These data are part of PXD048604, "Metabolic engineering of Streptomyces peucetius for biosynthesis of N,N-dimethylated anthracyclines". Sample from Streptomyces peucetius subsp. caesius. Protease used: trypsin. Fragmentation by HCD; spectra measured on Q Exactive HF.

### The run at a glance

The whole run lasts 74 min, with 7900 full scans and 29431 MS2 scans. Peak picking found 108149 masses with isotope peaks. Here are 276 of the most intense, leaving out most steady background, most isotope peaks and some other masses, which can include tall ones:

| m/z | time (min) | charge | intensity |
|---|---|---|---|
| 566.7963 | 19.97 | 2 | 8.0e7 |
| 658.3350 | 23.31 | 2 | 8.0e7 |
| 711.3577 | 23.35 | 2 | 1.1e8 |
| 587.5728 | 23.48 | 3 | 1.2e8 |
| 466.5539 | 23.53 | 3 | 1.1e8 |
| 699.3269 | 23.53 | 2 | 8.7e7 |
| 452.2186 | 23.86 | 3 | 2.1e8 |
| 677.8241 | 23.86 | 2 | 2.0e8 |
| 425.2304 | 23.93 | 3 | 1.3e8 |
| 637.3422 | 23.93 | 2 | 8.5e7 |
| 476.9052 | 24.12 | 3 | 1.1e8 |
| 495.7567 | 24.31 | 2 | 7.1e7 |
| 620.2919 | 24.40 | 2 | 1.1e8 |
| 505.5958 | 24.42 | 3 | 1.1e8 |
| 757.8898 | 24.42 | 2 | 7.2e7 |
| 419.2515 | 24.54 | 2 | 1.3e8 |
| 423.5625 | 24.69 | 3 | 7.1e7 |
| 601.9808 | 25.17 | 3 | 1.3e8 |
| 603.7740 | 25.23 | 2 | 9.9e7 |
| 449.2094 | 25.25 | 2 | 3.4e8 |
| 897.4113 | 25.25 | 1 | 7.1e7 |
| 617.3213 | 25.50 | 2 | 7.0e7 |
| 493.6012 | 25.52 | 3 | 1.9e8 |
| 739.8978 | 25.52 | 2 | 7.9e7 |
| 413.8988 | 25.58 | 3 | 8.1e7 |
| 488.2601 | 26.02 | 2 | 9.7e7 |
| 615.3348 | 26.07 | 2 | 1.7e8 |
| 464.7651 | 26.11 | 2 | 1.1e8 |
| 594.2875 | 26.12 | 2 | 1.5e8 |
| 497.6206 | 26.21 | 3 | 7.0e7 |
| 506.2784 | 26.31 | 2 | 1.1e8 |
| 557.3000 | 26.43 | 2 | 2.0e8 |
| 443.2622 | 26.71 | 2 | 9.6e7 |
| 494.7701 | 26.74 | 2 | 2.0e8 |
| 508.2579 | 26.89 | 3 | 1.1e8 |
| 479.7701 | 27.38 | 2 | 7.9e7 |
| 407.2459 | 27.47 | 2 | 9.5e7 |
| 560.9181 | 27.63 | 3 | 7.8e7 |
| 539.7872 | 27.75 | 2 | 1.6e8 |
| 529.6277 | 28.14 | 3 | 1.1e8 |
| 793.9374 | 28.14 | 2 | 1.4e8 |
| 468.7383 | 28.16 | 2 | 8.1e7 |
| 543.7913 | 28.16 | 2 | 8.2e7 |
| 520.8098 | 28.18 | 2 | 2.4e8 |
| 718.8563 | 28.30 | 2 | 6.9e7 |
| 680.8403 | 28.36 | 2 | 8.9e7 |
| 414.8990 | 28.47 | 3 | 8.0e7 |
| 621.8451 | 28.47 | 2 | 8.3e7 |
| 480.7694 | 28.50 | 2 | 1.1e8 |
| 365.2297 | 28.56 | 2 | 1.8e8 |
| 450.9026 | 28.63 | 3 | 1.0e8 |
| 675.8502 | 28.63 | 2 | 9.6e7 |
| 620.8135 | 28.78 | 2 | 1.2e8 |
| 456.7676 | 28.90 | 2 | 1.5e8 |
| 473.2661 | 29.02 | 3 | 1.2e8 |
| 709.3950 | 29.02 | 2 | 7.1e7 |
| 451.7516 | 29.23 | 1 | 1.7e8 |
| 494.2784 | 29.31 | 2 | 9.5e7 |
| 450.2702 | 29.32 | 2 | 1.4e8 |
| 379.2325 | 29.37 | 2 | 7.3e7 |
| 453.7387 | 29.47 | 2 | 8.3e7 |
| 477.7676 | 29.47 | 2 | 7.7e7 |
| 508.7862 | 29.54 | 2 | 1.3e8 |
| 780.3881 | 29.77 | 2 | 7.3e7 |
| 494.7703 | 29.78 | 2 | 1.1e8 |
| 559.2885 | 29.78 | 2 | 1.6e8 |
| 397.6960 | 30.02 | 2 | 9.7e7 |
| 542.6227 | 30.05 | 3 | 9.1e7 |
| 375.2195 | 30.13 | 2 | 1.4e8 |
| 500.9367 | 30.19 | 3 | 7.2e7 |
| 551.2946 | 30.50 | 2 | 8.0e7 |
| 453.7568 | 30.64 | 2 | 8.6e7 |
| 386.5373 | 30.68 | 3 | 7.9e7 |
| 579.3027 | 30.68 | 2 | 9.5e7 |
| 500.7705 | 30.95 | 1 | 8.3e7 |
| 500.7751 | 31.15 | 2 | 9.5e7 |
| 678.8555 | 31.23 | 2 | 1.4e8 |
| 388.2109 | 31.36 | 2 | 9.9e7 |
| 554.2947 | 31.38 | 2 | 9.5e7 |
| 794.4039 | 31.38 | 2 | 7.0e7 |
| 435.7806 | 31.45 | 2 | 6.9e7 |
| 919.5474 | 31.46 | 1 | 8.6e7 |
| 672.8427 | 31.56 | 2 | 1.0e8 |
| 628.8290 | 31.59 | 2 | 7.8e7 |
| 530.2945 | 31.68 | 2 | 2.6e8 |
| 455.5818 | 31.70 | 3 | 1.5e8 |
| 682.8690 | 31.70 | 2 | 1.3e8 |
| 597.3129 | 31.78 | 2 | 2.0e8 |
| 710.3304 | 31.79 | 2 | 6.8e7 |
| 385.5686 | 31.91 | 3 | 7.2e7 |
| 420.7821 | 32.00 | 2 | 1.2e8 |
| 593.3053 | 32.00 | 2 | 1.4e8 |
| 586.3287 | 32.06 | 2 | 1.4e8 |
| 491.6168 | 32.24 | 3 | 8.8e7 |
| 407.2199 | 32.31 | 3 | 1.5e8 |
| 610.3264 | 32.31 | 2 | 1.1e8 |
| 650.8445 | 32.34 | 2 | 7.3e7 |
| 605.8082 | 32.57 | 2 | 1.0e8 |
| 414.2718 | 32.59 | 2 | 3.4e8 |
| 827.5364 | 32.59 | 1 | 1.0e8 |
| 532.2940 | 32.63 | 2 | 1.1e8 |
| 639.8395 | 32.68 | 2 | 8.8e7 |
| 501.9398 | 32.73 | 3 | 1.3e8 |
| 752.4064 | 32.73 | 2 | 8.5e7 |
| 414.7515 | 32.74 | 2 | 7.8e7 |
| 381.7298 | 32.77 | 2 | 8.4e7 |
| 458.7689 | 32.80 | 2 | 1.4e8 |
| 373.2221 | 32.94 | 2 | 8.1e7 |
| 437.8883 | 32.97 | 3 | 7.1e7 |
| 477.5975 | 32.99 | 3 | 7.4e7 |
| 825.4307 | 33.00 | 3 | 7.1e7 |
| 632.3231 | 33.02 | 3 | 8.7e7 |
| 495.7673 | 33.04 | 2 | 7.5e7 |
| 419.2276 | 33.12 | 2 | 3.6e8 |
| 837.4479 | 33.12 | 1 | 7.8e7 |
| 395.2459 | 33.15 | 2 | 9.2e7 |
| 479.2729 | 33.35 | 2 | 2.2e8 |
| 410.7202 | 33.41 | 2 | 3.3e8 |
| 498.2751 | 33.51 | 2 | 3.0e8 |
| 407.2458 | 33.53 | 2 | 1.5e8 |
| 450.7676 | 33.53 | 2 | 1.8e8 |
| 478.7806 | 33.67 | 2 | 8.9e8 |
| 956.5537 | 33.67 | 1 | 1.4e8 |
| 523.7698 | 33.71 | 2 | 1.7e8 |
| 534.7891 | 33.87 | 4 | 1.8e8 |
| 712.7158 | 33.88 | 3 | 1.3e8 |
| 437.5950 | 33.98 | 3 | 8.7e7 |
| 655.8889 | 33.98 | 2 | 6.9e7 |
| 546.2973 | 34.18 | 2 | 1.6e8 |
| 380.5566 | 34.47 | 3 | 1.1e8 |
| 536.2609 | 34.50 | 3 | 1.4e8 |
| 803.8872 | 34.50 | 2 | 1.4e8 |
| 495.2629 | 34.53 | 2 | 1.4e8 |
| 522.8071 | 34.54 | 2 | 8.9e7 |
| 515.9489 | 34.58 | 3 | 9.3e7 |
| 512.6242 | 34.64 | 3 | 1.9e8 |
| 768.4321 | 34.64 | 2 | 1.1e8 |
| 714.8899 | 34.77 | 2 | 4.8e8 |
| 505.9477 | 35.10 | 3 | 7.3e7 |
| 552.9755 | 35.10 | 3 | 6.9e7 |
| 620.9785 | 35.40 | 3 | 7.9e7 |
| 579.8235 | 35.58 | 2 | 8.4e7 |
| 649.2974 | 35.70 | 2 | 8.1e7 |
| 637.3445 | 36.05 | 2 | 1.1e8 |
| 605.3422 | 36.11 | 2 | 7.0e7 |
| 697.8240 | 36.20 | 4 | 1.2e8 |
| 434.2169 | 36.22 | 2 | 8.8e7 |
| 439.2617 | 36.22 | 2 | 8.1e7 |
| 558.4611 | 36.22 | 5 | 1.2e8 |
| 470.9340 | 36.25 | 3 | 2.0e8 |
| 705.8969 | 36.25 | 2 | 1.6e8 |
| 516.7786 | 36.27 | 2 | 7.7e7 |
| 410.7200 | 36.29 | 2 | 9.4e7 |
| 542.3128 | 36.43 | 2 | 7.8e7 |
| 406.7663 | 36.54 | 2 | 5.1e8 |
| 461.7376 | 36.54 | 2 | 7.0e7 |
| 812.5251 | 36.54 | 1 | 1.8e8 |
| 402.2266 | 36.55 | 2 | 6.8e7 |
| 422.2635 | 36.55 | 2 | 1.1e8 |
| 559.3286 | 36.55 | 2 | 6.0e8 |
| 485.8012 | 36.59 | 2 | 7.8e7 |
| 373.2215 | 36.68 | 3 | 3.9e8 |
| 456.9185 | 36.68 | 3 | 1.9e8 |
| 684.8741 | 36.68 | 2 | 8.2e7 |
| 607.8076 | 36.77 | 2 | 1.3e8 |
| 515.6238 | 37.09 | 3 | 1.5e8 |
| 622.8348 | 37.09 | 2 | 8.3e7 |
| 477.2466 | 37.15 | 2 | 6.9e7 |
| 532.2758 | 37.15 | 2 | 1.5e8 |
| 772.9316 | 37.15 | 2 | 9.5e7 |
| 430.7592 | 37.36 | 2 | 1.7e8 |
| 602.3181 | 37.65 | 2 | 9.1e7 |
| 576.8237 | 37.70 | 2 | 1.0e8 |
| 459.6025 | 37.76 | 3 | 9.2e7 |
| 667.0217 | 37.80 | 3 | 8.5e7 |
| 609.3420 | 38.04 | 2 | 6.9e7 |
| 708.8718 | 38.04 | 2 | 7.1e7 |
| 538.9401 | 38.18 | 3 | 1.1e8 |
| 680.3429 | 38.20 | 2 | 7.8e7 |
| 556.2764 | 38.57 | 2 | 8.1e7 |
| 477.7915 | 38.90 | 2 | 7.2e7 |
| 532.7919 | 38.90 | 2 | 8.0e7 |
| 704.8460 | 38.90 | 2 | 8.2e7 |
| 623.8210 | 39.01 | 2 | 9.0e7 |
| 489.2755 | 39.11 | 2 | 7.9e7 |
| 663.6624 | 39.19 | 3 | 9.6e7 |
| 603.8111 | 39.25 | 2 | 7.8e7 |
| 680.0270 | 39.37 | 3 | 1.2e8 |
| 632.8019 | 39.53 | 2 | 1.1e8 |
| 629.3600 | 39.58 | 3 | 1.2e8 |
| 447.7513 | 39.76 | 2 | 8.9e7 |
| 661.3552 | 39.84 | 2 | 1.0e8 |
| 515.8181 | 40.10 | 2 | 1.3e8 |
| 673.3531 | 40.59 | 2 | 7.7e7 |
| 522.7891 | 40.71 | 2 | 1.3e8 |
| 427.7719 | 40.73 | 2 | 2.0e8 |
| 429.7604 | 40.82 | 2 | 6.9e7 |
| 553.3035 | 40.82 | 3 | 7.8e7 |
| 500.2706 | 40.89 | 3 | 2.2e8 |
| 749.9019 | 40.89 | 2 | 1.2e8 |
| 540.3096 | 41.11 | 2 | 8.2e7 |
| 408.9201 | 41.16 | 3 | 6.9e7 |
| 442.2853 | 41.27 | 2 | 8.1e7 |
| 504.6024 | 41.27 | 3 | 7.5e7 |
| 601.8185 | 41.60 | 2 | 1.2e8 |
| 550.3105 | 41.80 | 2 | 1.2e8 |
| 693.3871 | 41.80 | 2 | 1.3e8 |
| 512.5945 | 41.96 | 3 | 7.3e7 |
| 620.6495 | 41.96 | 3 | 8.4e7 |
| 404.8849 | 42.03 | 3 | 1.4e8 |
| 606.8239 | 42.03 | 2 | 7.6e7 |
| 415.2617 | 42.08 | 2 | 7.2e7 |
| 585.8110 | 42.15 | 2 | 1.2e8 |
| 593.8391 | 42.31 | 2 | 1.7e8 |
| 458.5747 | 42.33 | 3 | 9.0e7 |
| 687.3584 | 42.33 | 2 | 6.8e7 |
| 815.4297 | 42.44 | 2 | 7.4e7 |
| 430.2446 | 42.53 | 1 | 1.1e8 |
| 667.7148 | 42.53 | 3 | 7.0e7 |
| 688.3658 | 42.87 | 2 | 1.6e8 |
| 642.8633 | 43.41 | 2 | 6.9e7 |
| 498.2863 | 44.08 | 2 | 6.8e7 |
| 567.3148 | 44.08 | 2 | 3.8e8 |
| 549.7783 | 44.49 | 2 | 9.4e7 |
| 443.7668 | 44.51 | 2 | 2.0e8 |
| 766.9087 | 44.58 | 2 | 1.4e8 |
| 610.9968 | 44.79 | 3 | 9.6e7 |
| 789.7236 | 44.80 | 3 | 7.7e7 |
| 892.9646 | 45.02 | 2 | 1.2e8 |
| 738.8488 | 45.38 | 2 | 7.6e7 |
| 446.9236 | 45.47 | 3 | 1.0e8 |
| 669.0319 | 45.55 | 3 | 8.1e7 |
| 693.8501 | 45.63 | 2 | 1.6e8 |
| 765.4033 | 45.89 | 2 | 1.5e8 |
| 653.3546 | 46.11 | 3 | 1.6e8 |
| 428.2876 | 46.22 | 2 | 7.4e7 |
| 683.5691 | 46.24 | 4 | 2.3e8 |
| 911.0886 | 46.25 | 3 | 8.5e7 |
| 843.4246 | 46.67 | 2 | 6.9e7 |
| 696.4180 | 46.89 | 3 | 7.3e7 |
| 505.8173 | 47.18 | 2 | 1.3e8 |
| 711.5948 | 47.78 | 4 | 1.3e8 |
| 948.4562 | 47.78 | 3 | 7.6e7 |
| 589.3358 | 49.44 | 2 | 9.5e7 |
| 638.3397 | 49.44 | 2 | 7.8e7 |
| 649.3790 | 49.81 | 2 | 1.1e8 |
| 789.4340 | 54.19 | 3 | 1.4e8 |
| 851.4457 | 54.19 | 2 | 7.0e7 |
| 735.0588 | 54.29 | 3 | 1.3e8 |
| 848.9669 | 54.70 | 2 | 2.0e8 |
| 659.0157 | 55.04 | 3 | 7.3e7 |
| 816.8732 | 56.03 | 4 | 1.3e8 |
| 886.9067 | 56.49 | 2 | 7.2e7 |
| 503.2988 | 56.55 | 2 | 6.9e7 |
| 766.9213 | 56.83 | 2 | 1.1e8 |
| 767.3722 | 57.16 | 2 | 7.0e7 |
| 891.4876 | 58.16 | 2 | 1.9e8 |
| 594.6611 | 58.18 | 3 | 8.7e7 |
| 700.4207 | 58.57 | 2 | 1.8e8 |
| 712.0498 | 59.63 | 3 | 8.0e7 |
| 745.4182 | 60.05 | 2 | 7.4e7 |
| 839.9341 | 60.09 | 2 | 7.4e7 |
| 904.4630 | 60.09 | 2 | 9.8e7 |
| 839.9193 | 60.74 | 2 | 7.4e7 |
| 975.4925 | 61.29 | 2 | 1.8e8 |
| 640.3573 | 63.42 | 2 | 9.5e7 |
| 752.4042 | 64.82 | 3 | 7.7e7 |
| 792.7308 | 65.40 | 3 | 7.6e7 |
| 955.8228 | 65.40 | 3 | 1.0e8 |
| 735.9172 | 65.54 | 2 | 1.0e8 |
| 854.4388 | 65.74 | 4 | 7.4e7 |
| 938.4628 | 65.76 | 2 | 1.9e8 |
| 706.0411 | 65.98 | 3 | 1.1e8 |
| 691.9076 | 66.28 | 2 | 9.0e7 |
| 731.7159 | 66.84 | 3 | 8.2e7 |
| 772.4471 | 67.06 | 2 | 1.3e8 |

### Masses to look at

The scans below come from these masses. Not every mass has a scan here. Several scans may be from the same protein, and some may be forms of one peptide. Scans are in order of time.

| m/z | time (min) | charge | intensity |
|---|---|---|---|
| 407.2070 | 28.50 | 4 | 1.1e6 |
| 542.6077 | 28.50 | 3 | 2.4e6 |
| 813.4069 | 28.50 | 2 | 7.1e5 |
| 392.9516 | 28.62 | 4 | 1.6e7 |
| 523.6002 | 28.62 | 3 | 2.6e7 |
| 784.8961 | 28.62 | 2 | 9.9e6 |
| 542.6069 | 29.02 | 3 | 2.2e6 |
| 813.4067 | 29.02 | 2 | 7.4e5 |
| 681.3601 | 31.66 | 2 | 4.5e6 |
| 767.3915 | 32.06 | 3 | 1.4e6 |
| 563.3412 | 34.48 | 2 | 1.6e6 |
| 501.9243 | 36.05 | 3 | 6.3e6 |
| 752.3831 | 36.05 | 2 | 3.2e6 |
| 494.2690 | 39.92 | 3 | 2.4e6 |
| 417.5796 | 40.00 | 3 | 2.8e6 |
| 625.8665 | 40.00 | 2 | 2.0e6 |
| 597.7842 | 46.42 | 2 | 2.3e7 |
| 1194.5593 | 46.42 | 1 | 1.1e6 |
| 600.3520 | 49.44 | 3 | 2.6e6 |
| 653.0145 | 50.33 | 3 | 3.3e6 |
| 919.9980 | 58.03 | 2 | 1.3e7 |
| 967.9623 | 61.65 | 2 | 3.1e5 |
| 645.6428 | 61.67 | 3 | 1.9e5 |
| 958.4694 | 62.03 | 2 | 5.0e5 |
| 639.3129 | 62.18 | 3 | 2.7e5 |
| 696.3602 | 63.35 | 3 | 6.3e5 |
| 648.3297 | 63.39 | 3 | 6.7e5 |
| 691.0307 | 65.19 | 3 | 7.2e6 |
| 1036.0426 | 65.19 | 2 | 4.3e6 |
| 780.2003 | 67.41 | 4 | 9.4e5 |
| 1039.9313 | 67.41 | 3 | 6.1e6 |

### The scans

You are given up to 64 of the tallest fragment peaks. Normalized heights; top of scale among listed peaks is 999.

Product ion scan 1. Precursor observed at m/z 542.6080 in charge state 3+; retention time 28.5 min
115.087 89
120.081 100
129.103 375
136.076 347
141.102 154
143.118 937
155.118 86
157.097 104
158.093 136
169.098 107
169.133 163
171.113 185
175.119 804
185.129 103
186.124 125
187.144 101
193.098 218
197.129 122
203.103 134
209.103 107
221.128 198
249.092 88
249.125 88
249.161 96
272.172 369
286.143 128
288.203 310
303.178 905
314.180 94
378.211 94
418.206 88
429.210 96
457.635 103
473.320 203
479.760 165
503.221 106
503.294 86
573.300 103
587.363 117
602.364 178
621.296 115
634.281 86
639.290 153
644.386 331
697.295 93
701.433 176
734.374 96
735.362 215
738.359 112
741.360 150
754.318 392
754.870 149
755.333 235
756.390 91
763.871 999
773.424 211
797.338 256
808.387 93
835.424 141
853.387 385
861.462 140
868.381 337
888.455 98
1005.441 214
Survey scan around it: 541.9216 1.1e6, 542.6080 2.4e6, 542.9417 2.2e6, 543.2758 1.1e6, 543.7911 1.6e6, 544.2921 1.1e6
Sequences that fit:
  VGYRFDDEGNK[Carbamidomethyl]IR, probability 0.90
Peak identities: 175.119 is y1 | 288.203 is y2 | 473.320 is y3 | 587.363 is y4 | 644.386 is y5 | 773.424 is y6 | 888.455 is y7 | 735.362 is y11++ | 763.871 is y12++ | 157.097 is b2 | 738.359 is b6 | 853.387 is b7 | 158.093 is y1-NH3 | 314.180 is y5-NH3++ | 378.211 is y6-H2O++ | 754.870 is y12-H2O++ | 129.103 is a2 | 120.081 is imm(F) | 136.076 is imm(Y)

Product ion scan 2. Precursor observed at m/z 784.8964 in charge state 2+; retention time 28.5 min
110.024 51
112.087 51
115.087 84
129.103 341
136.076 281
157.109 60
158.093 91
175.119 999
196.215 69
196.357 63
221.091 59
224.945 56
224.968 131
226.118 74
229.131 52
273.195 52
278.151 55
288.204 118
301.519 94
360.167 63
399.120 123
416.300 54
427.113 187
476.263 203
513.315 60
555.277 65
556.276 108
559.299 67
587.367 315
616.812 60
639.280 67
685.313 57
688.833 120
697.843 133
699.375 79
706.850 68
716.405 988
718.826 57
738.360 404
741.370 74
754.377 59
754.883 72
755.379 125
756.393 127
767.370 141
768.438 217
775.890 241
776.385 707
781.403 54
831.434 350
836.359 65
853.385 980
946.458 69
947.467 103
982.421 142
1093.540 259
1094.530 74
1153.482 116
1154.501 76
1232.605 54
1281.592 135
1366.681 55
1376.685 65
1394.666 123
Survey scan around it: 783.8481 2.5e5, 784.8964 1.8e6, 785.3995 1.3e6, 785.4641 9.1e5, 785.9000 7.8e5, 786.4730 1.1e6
Relative to scan 1, the neutral mass is about 57.02 Da lighter. Shared peaks include that scan's b6, b7, y1 and y2. Shifted by that mass, divided by the ion's charge: that scan's y3 to 416.300, y5 to 587.367, y6 to 716.405, y7 to 831.434, y11++ to 706.850.
Sequences that fit:
  VGYRFDDEGNKIR, probability 0.99
Peak identities: 175.119 is y1 | 288.204 is y2 | 416.300 is y3 | 587.367 is y5 | 716.405 is y6 | 831.434 is y7 | 946.458 is y8 | 1093.540 is y9 | 706.850 is y11++ | 476.263 is b4 | 738.360 is b6 | 853.385 is b7 | 982.421 is b8 | 1153.482 is b10 | 1281.592 is b11 | 1394.666 is b12 | 697.843 is b12++ | 157.109 is y1-H2O | 158.093 is y1-NH3 | 513.315 is y4-NH3 | 699.375 is y6-NH3 | 1232.605 is y10-NH3 | 616.812 is y10-NH3++ | 836.359 is b7-NH3 | 688.833 is b12-H2O++ | 129.103 is a2 | 1366.681 is a12 | 775.890 is parent-H2O++ | 776.385 is parent-NH3++ | 221.091 is internal GY | 112.087 is imm(R-NH3) | 136.076 is imm(Y)

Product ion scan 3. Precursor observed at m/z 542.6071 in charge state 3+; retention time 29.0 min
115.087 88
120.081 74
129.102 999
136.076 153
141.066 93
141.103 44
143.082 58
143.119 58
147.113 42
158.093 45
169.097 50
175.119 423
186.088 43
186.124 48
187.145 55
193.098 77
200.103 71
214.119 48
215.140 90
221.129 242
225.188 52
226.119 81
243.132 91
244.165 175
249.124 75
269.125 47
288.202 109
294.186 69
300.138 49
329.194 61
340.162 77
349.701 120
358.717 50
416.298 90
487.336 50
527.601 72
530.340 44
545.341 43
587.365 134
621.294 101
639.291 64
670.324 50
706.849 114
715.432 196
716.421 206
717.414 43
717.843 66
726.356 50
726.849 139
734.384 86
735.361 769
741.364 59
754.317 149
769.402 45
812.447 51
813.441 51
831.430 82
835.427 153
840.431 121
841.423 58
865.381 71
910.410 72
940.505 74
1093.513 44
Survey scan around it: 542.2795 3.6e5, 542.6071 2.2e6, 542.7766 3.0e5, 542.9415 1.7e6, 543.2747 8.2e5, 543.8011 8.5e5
Against scan 2, the neutral mass is about 57.02 Da heavier. Shared peaks include that scan's y1, y2, y3, y5, y7 and y11++. Moved by the same mass, divided by the ion's charge: that scan's b7 to 910.410, b12++ to 726.356.
Sequences that fit:
  [Carbamidomethyl]-VGYRFDDEGNKIR, probability 0.90
Peak identities: 175.119 is y1 | 288.202 is y2 | 416.298 is y3 | 530.340 is y4 | 587.365 is y5 | 294.186 is y5++ | 831.430 is y7 | 1093.513 is y9 | 706.849 is y11++ | 735.361 is y12++ | 214.119 is b2 | 910.410 is b7 | 726.356 is b12++ | 158.093 is y1-NH3 | 349.701 is y6-H2O++ | 726.849 is y12-NH3++ | 717.843 is b12-NH3++ | 129.102 is a1 | 186.124 is a2 | 120.081 is imm(F) | 136.076 is imm(Y)

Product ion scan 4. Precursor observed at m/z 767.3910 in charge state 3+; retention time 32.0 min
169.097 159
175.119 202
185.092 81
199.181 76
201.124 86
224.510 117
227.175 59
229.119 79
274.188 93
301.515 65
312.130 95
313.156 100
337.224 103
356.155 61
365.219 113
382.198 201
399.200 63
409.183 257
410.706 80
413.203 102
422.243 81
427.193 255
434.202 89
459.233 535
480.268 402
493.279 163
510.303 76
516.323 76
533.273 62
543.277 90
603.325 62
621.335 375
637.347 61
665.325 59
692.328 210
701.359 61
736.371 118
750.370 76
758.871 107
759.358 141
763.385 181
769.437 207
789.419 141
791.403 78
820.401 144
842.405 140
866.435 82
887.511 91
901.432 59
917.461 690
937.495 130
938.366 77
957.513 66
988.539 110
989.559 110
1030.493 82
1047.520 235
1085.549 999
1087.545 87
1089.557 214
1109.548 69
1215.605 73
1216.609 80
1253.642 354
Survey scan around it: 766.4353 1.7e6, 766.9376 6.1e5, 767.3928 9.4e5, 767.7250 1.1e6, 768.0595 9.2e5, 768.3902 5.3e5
Sequences that fit:
  GGPSGAPGPLGAQPAPAPGPGEPHAR, probability 0.90
Protein: Chromosomal replication initiator protein DnaA (dnaA, A0ABY6I8I6)
Peak identities: 175.119 is y1 | 480.268 is y4 | 763.385 is y7 | 382.198 is y7++ | 820.401 is y8 | 410.706 is y8++ | 917.461 is y9 | 459.233 is y9++ | 1085.549 is y11 | 543.277 is y11++ | 1253.642 is y13 | 937.495 is y20++ | 356.155 is b5 | 427.193 is b6 | 791.403 is b10 | 1047.520 is b13 | 1215.605 is b15 | 409.183 is b6-H2O | 1030.493 is b13-NH3 | 399.200 is a6 | 169.097 is internal AP | 185.092 is internal PS | 365.219 is internal PGPL | 422.243 is internal PGPLG | 493.279 is internal PGPLGA | 1216.609 is b15 M+1

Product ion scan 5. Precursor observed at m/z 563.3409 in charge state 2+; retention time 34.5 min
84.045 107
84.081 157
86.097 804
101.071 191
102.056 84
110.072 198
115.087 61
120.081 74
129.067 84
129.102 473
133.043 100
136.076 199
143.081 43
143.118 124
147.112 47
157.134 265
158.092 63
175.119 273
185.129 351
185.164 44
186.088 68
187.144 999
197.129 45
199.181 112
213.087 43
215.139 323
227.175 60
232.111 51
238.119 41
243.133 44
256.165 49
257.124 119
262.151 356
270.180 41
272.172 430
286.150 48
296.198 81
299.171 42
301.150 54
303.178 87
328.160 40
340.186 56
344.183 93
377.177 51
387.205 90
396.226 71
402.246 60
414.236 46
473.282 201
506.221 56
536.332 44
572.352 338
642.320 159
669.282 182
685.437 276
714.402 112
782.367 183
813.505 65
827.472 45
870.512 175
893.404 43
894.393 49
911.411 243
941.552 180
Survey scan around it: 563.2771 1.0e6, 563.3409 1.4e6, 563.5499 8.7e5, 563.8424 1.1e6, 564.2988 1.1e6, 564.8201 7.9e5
Sequences that fit:
  LAAGQIVAVQR, probability 0.99
Protein: TetR/AcrR family transcriptional regulator (OGH68_16770, A0ABY6IAI6)
Peak identities: 175.119 is y1 | 303.178 is y2 | 402.246 is y3 | 473.282 is y4 | 572.352 is y5 | 685.437 is y6 | 870.512 is y8 | 941.552 is y9 | 185.129 is b2 | 256.165 is b3 | 158.092 is y1-NH3 | 286.150 is y2-NH3 | 157.134 is a2 | 257.124 is internal AGQ | 270.180 is internal VAV | 299.171 is internal GQI | 328.160 is internal AAGQ | 84.045 is imm(Q-NH3) | 86.097 is imm(L/I) | 101.071 is imm(Q)

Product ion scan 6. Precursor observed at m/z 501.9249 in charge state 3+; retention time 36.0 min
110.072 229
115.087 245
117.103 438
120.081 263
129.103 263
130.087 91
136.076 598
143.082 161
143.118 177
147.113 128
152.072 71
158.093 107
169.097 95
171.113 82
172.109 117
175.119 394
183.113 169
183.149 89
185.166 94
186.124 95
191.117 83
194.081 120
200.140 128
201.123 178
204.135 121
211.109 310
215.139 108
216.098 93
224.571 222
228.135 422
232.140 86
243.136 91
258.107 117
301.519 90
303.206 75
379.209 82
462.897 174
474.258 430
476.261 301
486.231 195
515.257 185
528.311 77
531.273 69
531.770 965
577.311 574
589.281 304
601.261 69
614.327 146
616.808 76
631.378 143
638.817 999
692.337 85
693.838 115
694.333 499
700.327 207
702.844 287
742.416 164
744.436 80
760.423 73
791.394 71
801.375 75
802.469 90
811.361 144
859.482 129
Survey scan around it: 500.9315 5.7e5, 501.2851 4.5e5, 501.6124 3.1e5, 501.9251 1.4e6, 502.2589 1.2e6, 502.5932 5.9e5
Sequences that fit:
  VQVDDRTDVPFGR, probability 0.99
Peak identities: 175.119 is y1 | 232.140 is y2 | 379.209 is y3 | 476.261 is y4 | 474.258 is y8++ | 531.770 is y9++ | 589.281 is y10++ | 638.817 is y11++ | 702.844 is y12++ | 228.135 is b2 | 158.093 is y1-NH3 | 693.838 is y12-H2O++ | 694.333 is y12-NH3++ | 211.109 is b2-NH3 | 200.140 is a2 | 486.231 is internal VDDR | 120.081 is imm(F)

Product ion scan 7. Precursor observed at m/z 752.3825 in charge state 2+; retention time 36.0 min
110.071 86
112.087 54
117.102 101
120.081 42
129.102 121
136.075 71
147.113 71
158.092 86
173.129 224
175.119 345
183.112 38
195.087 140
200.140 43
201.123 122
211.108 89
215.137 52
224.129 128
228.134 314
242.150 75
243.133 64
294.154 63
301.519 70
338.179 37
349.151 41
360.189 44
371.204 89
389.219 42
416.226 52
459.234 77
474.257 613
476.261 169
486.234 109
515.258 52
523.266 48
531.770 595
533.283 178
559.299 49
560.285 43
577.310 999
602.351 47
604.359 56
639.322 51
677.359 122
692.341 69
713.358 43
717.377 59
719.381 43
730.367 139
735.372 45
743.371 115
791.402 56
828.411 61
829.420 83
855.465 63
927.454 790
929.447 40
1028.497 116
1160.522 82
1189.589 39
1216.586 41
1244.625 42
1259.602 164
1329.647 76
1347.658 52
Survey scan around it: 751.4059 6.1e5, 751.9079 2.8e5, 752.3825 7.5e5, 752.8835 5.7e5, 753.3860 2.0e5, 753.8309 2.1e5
Same neutral mass as scan 6, at another charge and at about the same time. The peaks in common include scan 6's b2, y1, y4, y8++ and y9++.
Sequences that fit:
  VQVDDRTDVPFGR, probability 0.99
Peak identities: 175.119 is y1 | 476.261 is y4 | 791.402 is y7 | 474.257 is y8++ | 531.770 is y9++ | 228.134 is b2 | 713.358 is b6 | 1028.497 is b9 | 1329.647 is b12 | 158.092 is y1-NH3 | 459.234 is y4-NH3 | 1160.522 is y10-NH3 | 1259.602 is y11-NH3 | 211.108 is b2-NH3 | 200.140 is a2 | 743.371 is parent-H2O++ | 486.234 is internal VDDR | 112.087 is imm(R-NH3) | 120.081 is imm(F)

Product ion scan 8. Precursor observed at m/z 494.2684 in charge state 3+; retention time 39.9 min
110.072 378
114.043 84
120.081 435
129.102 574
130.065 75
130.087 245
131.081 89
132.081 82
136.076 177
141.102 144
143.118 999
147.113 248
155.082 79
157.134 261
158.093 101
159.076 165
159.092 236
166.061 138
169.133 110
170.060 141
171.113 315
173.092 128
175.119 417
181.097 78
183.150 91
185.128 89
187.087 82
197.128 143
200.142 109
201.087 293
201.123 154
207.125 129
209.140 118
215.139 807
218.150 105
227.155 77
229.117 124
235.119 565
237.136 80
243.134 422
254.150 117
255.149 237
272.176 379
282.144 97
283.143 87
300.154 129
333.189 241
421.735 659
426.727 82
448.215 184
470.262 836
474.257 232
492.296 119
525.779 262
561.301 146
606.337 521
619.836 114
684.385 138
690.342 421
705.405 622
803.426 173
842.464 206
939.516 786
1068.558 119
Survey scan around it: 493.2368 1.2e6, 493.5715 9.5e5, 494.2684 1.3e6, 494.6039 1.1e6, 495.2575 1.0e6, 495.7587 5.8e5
Sequences that fit:
  IEAVEPHVNAFVR, probability 0.99
Peak identities: 175.119 is y1 | 492.296 is y4 | 606.337 is y5 | 705.405 is y6 | 842.464 is y7 | 421.735 is y7++ | 939.516 is y8 | 470.262 is y8++ | 1068.558 is y9 | 619.836 is y11++ | 243.134 is b2 | 158.093 is y1-NH3 | 525.779 is y9-H2O++ | 215.139 is a2 | 143.118 is internal AV-CO | 171.113 is internal AV | 173.092 is internal EA-CO | 201.087 is internal EA | 201.123 is internal VE-CO | 207.125 is internal PH-CO | 209.140 is internal HV-CO | 229.117 is internal VE | 235.119 is internal PH | 237.136 is internal HV | 282.144 is internal EAV-H2O | 300.154 is internal EAV | 110.072 is imm(H) | 120.081 is imm(F)

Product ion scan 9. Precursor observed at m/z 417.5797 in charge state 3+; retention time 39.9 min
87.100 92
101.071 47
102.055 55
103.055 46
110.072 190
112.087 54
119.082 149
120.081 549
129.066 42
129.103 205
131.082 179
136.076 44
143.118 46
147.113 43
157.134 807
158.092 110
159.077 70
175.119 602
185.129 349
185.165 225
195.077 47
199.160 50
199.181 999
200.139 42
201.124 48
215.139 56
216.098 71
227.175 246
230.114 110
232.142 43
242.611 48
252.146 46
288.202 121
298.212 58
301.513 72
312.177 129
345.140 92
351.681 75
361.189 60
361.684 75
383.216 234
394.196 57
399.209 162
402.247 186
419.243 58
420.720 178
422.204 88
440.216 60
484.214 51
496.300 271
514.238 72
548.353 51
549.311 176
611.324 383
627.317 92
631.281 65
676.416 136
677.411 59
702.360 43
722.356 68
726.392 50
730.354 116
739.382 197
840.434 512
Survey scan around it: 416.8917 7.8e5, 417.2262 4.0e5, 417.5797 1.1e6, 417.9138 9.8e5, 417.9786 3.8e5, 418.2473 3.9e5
Sequences that fit:
  LIAITQDLAHR, probability 0.99
Peak identities: 175.119 is y1 | 312.177 is y2 | 383.216 is y3 | 496.300 is y4 | 611.324 is y5 | 739.382 is y6 | 840.434 is y7 | 420.720 is y7++ | 227.175 is b2 | 298.212 is b3 | 158.092 is y1-NH3 | 722.356 is y6-NH3 | 361.189 is y6-H2O++ | 361.684 is y6-NH3++ | 199.181 is a2 | 157.134 is internal IA-CO | 185.129 is internal IA | 215.139 is internal IT | 230.114 is internal TQ | 345.140 is internal TQD | 101.071 is imm(Q) | 110.072 is imm(H) | 112.087 is imm(R-NH3)

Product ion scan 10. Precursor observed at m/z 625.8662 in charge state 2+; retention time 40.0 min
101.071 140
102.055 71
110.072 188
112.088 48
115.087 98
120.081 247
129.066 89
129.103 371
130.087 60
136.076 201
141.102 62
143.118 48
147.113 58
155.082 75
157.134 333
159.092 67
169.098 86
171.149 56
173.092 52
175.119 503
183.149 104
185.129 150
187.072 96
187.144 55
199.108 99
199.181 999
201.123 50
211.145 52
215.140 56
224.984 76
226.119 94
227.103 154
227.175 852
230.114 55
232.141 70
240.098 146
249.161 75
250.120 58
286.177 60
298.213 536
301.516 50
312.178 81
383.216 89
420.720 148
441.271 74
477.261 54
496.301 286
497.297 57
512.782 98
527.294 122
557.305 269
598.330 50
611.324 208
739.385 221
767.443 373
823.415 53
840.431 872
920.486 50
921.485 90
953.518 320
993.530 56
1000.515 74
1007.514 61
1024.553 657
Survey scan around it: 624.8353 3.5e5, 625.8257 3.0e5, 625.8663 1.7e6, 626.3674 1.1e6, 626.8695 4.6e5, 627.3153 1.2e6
The same neutral mass as scan 9, at another charge and at about the same time. Shared peaks include scan 9's y1, y2, y3, y4, y5, y6, y7 and y7++.
Sequences that fit:
  LIAITQDLAHR, probability 0.99
Peak identities: 175.119 is y1 | 312.178 is y2 | 383.216 is y3 | 496.301 is y4 | 611.324 is y5 | 739.385 is y6 | 840.431 is y7 | 420.720 is y7++ | 953.518 is y8 | 477.261 is y8++ | 1024.553 is y9 | 512.782 is y9++ | 227.175 is b2 | 298.213 is b3 | 199.181 is a2 | 157.134 is internal IA-CO | 185.129 is internal IA | 187.144 is internal IT-CO | 215.140 is internal IT | 230.114 is internal TQ | 286.177 is internal AIT | 101.071 is imm(Q) | 110.072 is imm(H) | 112.088 is imm(R-NH3)

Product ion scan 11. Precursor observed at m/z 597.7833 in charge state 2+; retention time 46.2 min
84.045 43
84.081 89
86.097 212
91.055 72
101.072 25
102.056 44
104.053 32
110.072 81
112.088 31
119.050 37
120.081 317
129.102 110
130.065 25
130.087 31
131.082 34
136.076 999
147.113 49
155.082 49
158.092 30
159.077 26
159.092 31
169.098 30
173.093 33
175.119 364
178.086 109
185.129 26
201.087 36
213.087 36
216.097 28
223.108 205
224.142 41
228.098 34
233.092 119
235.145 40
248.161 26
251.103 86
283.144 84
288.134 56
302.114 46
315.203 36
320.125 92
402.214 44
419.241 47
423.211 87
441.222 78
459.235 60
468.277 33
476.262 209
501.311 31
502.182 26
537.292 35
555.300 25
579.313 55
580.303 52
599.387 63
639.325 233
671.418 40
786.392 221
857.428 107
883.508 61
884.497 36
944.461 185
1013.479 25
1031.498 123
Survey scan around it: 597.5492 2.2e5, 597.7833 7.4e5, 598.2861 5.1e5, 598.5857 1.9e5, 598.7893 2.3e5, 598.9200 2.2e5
Sequences that fit:
  YSSAFYGPFR, probability 0.99
Peak identities: 175.119 is y1 | 419.241 is y3 | 476.262 is y4 | 639.325 is y5 | 786.392 is y6 | 857.428 is y7 | 944.461 is y8 | 1031.498 is y9 | 251.103 is b2 | 158.092 is y1-NH3 | 402.214 is y3-NH3 | 459.235 is y4-NH3 | 1013.479 is y9-H2O | 233.092 is b2-H2O | 320.125 is b3-H2O | 223.108 is a2 | 131.082 is internal SA-CO | 155.082 is internal GP | 159.077 is internal SA | 112.088 is imm(R-NH3) | 120.081 is imm(F) | 136.076 is imm(Y)

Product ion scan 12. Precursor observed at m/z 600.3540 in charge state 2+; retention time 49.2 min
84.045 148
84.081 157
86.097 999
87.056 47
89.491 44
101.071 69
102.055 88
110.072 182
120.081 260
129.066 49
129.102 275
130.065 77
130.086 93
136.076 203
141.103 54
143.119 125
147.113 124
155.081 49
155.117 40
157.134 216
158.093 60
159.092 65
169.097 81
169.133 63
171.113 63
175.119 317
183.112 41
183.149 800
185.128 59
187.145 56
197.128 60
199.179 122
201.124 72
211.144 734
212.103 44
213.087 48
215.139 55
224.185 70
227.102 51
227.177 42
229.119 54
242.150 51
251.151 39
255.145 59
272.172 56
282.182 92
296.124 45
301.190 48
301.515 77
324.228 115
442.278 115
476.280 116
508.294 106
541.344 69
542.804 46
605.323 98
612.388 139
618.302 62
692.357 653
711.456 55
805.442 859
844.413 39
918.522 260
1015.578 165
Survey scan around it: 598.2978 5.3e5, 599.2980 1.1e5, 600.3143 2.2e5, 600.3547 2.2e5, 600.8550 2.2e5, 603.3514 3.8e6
Sequences that fit:
  LAPLISETLSR, probability 0.99
Protein: Chromosomal replication initiator protein DnaA (dnaA, A0ABY6I8I6)
Peak identities: 175.119 is y1 | 476.280 is y4 | 605.323 is y5 | 692.357 is y6 | 805.442 is y7 | 918.522 is y8 | 1015.578 is y9 | 508.294 is y9++ | 185.128 is b2 | 282.182 is b3 | 158.093 is y1-NH3 | 157.134 is a2 | 141.103 is internal AP-CO | 169.097 is internal AP | 183.112 is internal IS-H2O | 183.149 is internal PL-CO | 187.145 is internal TL-CO | 197.128 is internal TL-H2O | 199.179 is internal LI-CO | 201.124 is internal IS | 211.144 is internal PL | 215.139 is internal TL | 227.177 is internal LI | 324.228 is internal PLI | 84.045 is imm(E-H2O) | 86.097 is imm(L/I) | 102.055 is imm(E)

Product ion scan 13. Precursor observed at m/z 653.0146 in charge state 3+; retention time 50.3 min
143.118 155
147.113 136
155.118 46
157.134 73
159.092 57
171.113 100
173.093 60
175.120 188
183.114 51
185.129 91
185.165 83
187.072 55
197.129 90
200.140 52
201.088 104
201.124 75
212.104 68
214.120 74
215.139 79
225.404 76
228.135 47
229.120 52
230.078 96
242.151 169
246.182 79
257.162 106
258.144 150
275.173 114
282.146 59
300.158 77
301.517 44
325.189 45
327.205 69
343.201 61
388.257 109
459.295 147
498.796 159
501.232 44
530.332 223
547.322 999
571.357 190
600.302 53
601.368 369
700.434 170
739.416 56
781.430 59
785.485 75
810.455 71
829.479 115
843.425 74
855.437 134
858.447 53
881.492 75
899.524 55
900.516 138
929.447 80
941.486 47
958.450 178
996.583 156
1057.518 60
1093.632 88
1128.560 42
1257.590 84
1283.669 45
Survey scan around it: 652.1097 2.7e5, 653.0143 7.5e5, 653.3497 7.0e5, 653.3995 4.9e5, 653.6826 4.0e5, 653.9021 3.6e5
Sequences that fit:
  GALTDADKADVAEVAAALQK, probability 0.99
Peak identities: 147.113 is y1 | 275.173 is y2 | 388.257 is y3 | 459.295 is y4 | 530.332 is y5 | 601.368 is y6 | 700.434 is y7 | 829.479 is y8 | 900.516 is y9 | 858.447 is y17++ | 242.151 is b3 | 343.201 is b4 | 843.425 is b9 | 958.450 is b10 | 1057.518 is b11 | 1128.560 is b12 | 1257.590 is b13 | 257.162 is y2-H2O | 258.144 is y2-NH3 | 325.189 is b4-H2O | 214.120 is internal AAA | 282.146 is internal VAE-H2O | 300.158 is internal VAE | 327.205 is internal AAAL

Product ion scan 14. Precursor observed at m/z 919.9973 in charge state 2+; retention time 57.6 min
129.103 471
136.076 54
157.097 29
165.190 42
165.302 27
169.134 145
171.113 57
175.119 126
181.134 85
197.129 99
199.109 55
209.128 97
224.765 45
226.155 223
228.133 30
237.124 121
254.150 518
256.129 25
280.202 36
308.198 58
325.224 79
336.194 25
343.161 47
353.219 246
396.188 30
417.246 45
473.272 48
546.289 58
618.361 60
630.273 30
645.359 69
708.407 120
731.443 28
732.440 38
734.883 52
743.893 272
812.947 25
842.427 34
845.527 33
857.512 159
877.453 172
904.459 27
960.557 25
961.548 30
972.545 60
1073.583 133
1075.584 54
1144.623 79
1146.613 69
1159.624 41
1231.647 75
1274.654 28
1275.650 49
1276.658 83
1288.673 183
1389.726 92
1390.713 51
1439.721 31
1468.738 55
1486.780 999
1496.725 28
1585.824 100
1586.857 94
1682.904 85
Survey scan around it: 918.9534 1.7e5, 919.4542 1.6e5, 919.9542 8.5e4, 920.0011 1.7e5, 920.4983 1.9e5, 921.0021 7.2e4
Sequences that fit: unidentified
Seems to contain ions of: VGADGYEADDIIGTLTAR/2 at m/z 918.95, with 157.097 is b2 | 175.119 is y1 | 228.133 is b3 | 343.161 is b4 | 618.361 is y6 | 731.443 is y7 | 1274.654 is y12

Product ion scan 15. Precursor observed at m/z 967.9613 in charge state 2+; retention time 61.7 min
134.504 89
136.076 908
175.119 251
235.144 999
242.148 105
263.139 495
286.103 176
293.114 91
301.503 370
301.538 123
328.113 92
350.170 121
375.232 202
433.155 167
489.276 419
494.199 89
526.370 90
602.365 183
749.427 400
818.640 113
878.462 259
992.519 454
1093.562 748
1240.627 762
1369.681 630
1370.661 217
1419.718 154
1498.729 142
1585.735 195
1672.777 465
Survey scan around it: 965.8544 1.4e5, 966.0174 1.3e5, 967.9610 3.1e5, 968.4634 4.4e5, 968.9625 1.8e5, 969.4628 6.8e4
Sequences that fit:
  YVSSEEFTNEFINSIR, probability 0.99
Protein: Chromosomal replication initiator protein DnaA (dnaA, A0ABY6I8I6)
Peak identities: 175.119 is y1 | 375.232 is y3 | 489.276 is y4 | 602.365 is y5 | 749.427 is y6 | 878.462 is y7 | 992.519 is y8 | 1093.562 is y9 | 1240.627 is y10 | 1369.681 is y11 | 1498.729 is y12 | 1585.735 is y13 | 1672.777 is y14 | 263.139 is b2 | 350.170 is b3 | 235.144 is a2 | 433.155 is internal SSEE | 136.076 is imm(Y)

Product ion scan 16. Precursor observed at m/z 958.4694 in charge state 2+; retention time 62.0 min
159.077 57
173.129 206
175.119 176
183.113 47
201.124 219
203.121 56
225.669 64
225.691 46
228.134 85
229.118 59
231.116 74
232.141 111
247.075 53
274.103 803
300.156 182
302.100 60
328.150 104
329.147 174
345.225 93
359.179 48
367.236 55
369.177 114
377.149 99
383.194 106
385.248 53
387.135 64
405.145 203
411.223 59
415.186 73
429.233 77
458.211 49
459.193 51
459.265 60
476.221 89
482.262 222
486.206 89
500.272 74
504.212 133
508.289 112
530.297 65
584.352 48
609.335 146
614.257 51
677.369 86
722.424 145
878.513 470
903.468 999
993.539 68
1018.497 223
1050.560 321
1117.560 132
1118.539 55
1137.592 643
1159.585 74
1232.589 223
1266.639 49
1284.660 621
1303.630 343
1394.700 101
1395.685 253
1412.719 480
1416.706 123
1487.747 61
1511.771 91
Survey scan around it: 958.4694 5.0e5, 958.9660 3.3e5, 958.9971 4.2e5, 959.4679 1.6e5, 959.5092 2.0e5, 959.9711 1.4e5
Sequences that fit:
  TGDMVQFSGDGVLTYLGR, probability 0.99
Peak identities: 175.119 is y1 | 232.141 is y2 | 345.225 is y3 | 508.289 is y4 | 609.335 is y5 | 722.424 is y6 | 878.513 is y8 | 993.539 is y9 | 1050.560 is y10 | 1137.592 is y11 | 1284.660 is y12 | 1412.719 is y13 | 1511.771 is y14 | 159.077 is b2 | 274.103 is b3 | 405.145 is b4 | 504.212 is b5 | 1266.639 is y12-H2O | 1394.700 is y13-H2O | 1395.685 is y13-NH3 | 387.135 is b4-H2O | 486.206 is b5-H2O | 614.257 is b6-H2O | 377.149 is a4 | 476.221 is a5 | 203.121 is internal MV-CO | 228.134 is internal VQ | 231.116 is internal MV | 247.075 is internal DM | 329.147 is internal GDGV
Likely also present: TVIDALADVDPEFAGQVR/2 at m/z 958.49, with 201.124 is b2 | 429.233 is b4 | 459.265 is y4 | 500.272 is b5 | 677.369 is y6 | 903.468 is y8 | 1018.497 is y9 | 1117.560 is y10 | 1232.589 is y11 | 1303.630 is y12 | 1416.706 is y13 | 1487.747 is y14

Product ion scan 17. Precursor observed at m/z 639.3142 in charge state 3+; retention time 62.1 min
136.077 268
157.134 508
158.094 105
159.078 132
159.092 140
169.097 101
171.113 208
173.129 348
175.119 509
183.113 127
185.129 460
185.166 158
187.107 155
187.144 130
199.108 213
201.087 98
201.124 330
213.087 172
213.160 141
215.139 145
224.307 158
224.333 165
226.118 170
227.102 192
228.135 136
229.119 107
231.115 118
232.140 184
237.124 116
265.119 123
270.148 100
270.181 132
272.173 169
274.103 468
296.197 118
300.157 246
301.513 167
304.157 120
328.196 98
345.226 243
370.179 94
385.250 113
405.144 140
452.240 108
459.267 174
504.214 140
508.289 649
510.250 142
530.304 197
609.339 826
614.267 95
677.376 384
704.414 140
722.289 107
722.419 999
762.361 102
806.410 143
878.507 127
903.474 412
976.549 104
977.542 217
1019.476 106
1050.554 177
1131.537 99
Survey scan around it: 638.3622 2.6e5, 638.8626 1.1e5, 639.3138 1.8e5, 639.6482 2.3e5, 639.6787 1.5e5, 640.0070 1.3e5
The same neutral mass as scan 16, at another charge and at about the same time. The peaks in common include scan 16's y1, y2, y3, y4, y5, y6, y8 and y10.
Sequences that fit:
  TGDMVQFSGDGVLTYLGR, probability 0.99
Peak identities: 175.119 is y1 | 232.140 is y2 | 345.226 is y3 | 508.289 is y4 | 609.339 is y5 | 722.419 is y6 | 878.507 is y8 | 1050.554 is y10 | 159.078 is b2 | 274.103 is b3 | 405.144 is b4 | 504.214 is b5 | 158.094 is y1-NH3 | 328.196 is y3-NH3 | 704.414 is y6-H2O | 614.267 is b6-H2O | 270.181 is internal GVL | 136.077 is imm(Y)
Likely also present: TVIDALADVDPEFAGQVR/3 at m/z 639.33, with 201.124 is b2 | 459.267 is y4 | 530.304 is y5 | 677.376 is y6 | 806.410 is y7 | 903.474 is y8

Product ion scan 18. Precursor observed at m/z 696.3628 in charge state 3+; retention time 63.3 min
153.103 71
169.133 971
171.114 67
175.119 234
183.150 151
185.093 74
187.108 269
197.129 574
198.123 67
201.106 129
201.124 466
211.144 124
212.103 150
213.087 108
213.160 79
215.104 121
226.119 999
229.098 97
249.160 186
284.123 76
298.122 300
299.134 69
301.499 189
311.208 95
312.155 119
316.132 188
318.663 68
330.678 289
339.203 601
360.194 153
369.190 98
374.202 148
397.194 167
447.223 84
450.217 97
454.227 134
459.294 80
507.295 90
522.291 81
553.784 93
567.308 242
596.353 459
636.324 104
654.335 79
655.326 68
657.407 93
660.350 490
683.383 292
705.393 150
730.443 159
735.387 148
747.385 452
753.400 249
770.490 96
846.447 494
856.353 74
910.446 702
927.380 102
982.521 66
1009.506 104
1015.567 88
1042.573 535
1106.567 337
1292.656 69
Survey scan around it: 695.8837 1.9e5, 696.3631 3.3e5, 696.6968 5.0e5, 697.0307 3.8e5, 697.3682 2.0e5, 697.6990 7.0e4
Sequences that fit:
  DLPQLPMSVPVYSPIM[Oxidation]QR, probability 0.99
Peak identities: 175.119 is y1 | 450.217 is y3 | 660.350 is y5 | 330.678 is y5++ | 747.385 is y6 | 374.202 is y6++ | 910.446 is y7 | 1009.506 is y8 | 1106.567 is y9 | 553.784 is y9++ | 1292.656 is y11 | 454.227 is b4 | 567.308 is b5 | 596.353 is y5-CH4SO | 683.383 is y6-CH4SO | 846.447 is y7-CH4SO | 1042.573 is y9-CH4SO | 201.124 is a2 | 298.122 is internal PMS-H2O | 316.132 is internal PMS | 339.203 is internal LPQ | 360.194 is internal PVY | 447.223 is internal PVYS

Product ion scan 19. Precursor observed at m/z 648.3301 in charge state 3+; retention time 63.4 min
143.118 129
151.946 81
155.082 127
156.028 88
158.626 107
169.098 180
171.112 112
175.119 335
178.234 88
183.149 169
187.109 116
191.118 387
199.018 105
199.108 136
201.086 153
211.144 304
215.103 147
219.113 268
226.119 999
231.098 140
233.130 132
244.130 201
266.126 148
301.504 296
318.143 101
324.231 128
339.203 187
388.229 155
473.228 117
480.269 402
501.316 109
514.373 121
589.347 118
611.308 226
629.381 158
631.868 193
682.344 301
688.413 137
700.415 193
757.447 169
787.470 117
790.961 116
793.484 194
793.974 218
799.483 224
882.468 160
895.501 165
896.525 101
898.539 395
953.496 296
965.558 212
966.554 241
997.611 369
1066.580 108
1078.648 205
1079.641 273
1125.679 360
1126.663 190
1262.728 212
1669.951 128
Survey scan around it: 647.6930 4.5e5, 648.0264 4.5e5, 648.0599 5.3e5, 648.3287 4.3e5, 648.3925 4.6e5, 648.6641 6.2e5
Sequences that fit:
  FAEAVTEELASLAMPHAR, probability 0.90
Peak identities: 175.119 is y1 | 480.269 is y4 | 611.308 is y5 | 682.344 is y6 | 882.468 is y8 | 953.496 is y9 | 1066.580 is y10 | 219.113 is b2 | 191.118 is a2 | 473.228 is internal TEEL

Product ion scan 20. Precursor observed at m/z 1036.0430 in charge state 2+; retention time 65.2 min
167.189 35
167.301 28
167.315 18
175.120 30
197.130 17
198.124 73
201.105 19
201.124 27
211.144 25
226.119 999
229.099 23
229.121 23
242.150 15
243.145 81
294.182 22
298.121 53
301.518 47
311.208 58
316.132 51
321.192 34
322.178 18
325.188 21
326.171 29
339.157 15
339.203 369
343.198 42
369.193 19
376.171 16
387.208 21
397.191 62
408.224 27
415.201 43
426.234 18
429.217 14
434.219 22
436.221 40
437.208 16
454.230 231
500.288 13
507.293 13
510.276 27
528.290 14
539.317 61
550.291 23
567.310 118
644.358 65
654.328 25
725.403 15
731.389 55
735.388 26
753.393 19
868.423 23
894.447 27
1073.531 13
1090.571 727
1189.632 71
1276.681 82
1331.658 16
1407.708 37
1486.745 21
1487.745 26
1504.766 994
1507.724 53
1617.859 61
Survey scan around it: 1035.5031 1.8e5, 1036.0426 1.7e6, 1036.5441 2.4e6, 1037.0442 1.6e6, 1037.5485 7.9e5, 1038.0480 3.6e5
Against scan 18, the neutral mass is about 16.00 Da lighter. The peaks in common include scan 18's b4, b5 and y1. Shifted by that mass: that scan's y3 to 434.219, y5 to 644.358, y6 to 731.389, y7 to 894.447, y9 to 1090.571.
Sequences that fit:
  DLPQLPMSVPVYSPIMQR, probability 0.99
Peak identities: 175.120 is y1 | 434.219 is y3 | 644.358 is y5 | 731.389 is y6 | 894.447 is y7 | 1090.571 is y9 | 1189.632 is y10 | 1276.681 is y11 | 1407.708 is y12 | 1504.766 is y13 | 1617.859 is y14 | 229.121 is b2 | 326.171 is b3 | 454.230 is b4 | 567.310 is b5 | 1073.531 is y9-NH3 | 1486.745 is y13-H2O | 1487.745 is y13-NH3 | 436.221 is b4-H2O | 437.208 is b4-NH3 | 550.291 is b5-NH3 | 1507.724 is b14-NH3 | 201.124 is a2 | 426.234 is a4 | 539.317 is a5 | 197.130 is internal VP | 198.124 is internal PQ-CO | 201.105 is internal PM-CO | 211.144 is internal LP | 226.119 is internal PQ | 229.099 is internal PM | 242.150 is internal QL | 298.121 is internal PMS-H2O | 316.132 is internal PMS | 339.203 is internal LPQ | 415.201 is internal PMSV | 429.217 is internal LPMS | 654.328 is internal PQLPMS

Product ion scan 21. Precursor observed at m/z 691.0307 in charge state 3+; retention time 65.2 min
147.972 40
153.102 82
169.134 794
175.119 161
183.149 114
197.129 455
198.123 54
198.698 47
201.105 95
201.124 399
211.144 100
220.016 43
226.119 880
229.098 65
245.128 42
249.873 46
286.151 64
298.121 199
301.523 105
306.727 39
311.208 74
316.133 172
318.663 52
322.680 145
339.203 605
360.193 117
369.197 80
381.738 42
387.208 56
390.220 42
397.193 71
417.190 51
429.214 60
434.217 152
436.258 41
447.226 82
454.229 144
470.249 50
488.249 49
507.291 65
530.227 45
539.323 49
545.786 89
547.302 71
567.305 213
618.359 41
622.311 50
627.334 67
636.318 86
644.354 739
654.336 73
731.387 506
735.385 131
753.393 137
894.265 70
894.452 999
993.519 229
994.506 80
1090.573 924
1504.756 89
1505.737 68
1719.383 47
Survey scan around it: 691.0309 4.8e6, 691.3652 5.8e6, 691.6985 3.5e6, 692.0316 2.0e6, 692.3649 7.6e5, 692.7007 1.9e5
Same neutral mass as scan 20, at another charge and at about the same time. Recurring here: scan 20's b5, y1, y3, y5, y6, y7, y9 and y13.
Sequences that fit:
  DLPQLPMSVPVYSPIMQR, probability 0.99
Peak identities: 175.119 is y1 | 434.217 is y3 | 547.302 is y4 | 644.354 is y5 | 322.680 is y5++ | 731.387 is y6 | 894.452 is y7 | 993.519 is y8 | 1090.573 is y9 | 545.786 is y9++ | 1504.756 is y13 | 454.229 is b4 | 567.305 is b5 | 286.151 is y2-NH3 | 417.190 is y3-NH3 | 627.334 is y5-NH3 | 201.124 is a2 | 169.134 is internal VP-CO | 183.149 is internal LP-CO | 197.129 is internal VP | 198.123 is internal PQ-CO | 201.105 is internal PM-CO | 211.144 is internal LP | 226.119 is internal PQ | 229.098 is internal PM | 298.121 is internal PMS-H2O | 316.133 is internal PMS | 339.203 is internal LPQ | 360.193 is internal PVY | 429.214 is internal LPMS | 436.258 is internal PQLP | 447.226 is internal PVYS

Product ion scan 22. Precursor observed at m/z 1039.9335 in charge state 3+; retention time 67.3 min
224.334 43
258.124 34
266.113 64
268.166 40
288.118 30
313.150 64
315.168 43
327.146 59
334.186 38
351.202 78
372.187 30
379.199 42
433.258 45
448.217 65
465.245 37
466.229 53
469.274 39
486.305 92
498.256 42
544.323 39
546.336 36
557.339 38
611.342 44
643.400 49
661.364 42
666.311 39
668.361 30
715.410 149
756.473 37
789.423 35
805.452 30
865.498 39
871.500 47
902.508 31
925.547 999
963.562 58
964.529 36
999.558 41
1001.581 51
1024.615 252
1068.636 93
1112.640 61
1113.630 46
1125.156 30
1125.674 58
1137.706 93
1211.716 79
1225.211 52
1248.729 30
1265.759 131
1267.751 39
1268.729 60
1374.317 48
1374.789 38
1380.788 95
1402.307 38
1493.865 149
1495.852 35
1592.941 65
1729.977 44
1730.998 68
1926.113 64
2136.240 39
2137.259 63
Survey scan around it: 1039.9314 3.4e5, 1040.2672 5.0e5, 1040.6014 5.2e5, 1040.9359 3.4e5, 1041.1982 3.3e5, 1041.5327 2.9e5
Sequences that fit:
  SVQGPLSAELPLPVHVLDQIVPIGTAPLTR, probability 0.99
Peak identities: 486.305 is y4 | 557.339 is y5 | 715.410 is y7 | 925.547 is y9 | 1024.615 is y10 | 1137.706 is y11 | 1265.759 is y12 | 1380.788 is y13 | 1493.865 is y14 | 1592.941 is y15 | 1729.977 is y16 | 865.498 is y16++ | 1926.113 is y18 | 963.562 is y18++ | 2136.240 is y20 | 1068.636 is y20++ | 1225.211 is y23++ | 1268.729 is y24++ | 1402.307 is y27++ | 315.168 is b3 | 372.187 is b4 | 469.274 is y4-NH3 | 1248.729 is y12-NH3 | 268.166 is internal GPL | 288.118 is internal SAE | 334.186 is internal PVH | 433.258 is internal PVHV | 465.245 is internal HVLD | 498.256 is internal PLSAE | 544.323 is internal PLPVH | 546.336 is internal PVHVL | 611.342 is internal PLSAEL | 661.364 is internal PVHVLD | 2137.259 is y20 M+1

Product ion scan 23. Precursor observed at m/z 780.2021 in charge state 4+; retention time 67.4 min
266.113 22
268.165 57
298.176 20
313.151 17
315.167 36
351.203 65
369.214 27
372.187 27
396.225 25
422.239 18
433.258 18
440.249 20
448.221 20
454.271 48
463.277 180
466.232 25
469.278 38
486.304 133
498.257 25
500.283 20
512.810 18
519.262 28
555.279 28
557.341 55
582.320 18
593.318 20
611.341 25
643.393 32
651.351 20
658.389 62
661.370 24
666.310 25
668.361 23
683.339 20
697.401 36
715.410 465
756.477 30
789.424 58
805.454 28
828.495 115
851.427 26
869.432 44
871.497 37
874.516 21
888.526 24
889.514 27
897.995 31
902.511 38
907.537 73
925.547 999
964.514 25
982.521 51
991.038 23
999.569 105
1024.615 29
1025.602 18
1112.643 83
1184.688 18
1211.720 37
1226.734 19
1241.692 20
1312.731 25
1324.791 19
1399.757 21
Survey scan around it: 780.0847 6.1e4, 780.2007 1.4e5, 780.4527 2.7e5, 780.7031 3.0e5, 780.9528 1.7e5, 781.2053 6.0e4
The same neutral mass as scan 22, at another charge and at about the same time. The peaks in common include scan 22's b3, b4, y4, y5, y7, y9 and y10.
Sequences that fit:
  SVQGPLSAELPLPVHVLDQIVPIGTAPLTR, probability 0.90
Peak identities: 486.304 is y4 | 557.341 is y5 | 658.389 is y6 | 715.410 is y7 | 828.495 is y8 | 925.547 is y9 | 463.277 is y9++ | 1024.615 is y10 | 512.810 is y10++ | 315.167 is b3 | 372.187 is b4 | 582.320 is b6 | 869.432 is b9 | 982.521 is b10 | 991.038 is b19++ | 469.278 is y4-NH3 | 697.401 is y7-H2O | 907.537 is y9-H2O | 454.271 is y9-H2O++ | 651.351 is b7-H2O | 851.427 is b9-H2O | 964.514 is b10-H2O | 268.165 is internal GPL | 298.176 is internal PLS | 369.214 is internal PLSA | 396.225 is internal QGPL | 433.258 is internal PVHV | 440.249 is internal PIGTA | 498.257 is internal PLSAE | 611.341 is internal PLSAEL | 643.393 is internal PLPVHV | 661.370 is internal PVHVLD

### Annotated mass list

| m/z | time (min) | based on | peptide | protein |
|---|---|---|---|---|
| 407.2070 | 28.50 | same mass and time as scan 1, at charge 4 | VGYRFDDEGNK[Carbamidomethyl]IR | - |
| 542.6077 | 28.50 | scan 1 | VGYRFDDEGNK[Carbamidomethyl]IR | - |
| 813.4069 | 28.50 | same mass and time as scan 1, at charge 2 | VGYRFDDEGNK[Carbamidomethyl]IR | - |
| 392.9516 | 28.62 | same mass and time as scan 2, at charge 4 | VGYRFDDEGNKIR | - |
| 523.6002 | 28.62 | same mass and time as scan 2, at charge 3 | VGYRFDDEGNKIR | - |
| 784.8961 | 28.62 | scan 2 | VGYRFDDEGNKIR | - |
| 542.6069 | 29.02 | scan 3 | [Carbamidomethyl]-VGYRFDDEGNKIR | - |
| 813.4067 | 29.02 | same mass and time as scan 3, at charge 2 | [Carbamidomethyl]-VGYRFDDEGNKIR | - |
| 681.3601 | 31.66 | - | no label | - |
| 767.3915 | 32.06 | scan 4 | GGPSGAPGPLGAQPAPAPGPGEPHAR | dnaA |
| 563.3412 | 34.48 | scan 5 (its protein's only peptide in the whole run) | LAAGQIVAVQR | TetR/AcrR family transcriptional regulator (A0ABY6IAI6) (rests on one peptide) |
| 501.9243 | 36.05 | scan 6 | VQVDDRTDVPFGR | - |
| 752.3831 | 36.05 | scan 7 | VQVDDRTDVPFGR | - |
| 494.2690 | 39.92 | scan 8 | IEAVEPHVNAFVR | - |
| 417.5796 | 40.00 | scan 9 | LIAITQDLAHR | - |
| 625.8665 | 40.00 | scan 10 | LIAITQDLAHR | - |
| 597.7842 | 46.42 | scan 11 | YSSAFYGPFR | - |
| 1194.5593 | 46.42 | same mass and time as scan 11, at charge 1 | YSSAFYGPFR | - |
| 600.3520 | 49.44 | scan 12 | LAPLISETLSR | dnaA |
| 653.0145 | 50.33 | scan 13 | GALTDADKADVAEVAAALQK | - |
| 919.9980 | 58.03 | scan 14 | no label | - |
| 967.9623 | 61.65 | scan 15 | YVSSEEFTNEFINSIR | dnaA |
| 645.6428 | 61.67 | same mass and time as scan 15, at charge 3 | YVSSEEFTNEFINSIR | dnaA |
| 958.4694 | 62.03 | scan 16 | TGDMVQFSGDGVLTYLGR | - |
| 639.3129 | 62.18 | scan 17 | TGDMVQFSGDGVLTYLGR | - |
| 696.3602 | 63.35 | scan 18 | DLPQLPMSVPVYSPIM[Oxidation]QR | - |
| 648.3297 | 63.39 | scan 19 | FAEAVTEELASLAMPHAR | - |
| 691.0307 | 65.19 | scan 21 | DLPQLPMSVPVYSPIMQR | - |
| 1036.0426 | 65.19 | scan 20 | DLPQLPMSVPVYSPIMQR | - |
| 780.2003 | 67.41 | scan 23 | SVQGPLSAELPLPVHVLDQIVPIGTAPLTR | - |
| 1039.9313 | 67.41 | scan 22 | SVQGPLSAELPLPVHVLDQIVPIGTAPLTR | - |

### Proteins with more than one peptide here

- Scans 4, 12 and 15: 3 peptides of Chromosomal replication initiator protein DnaA (dnaA, A0ABY6I8I6). These scans cover residues 65-75, 214-239 and 308-323 of its 579 residues.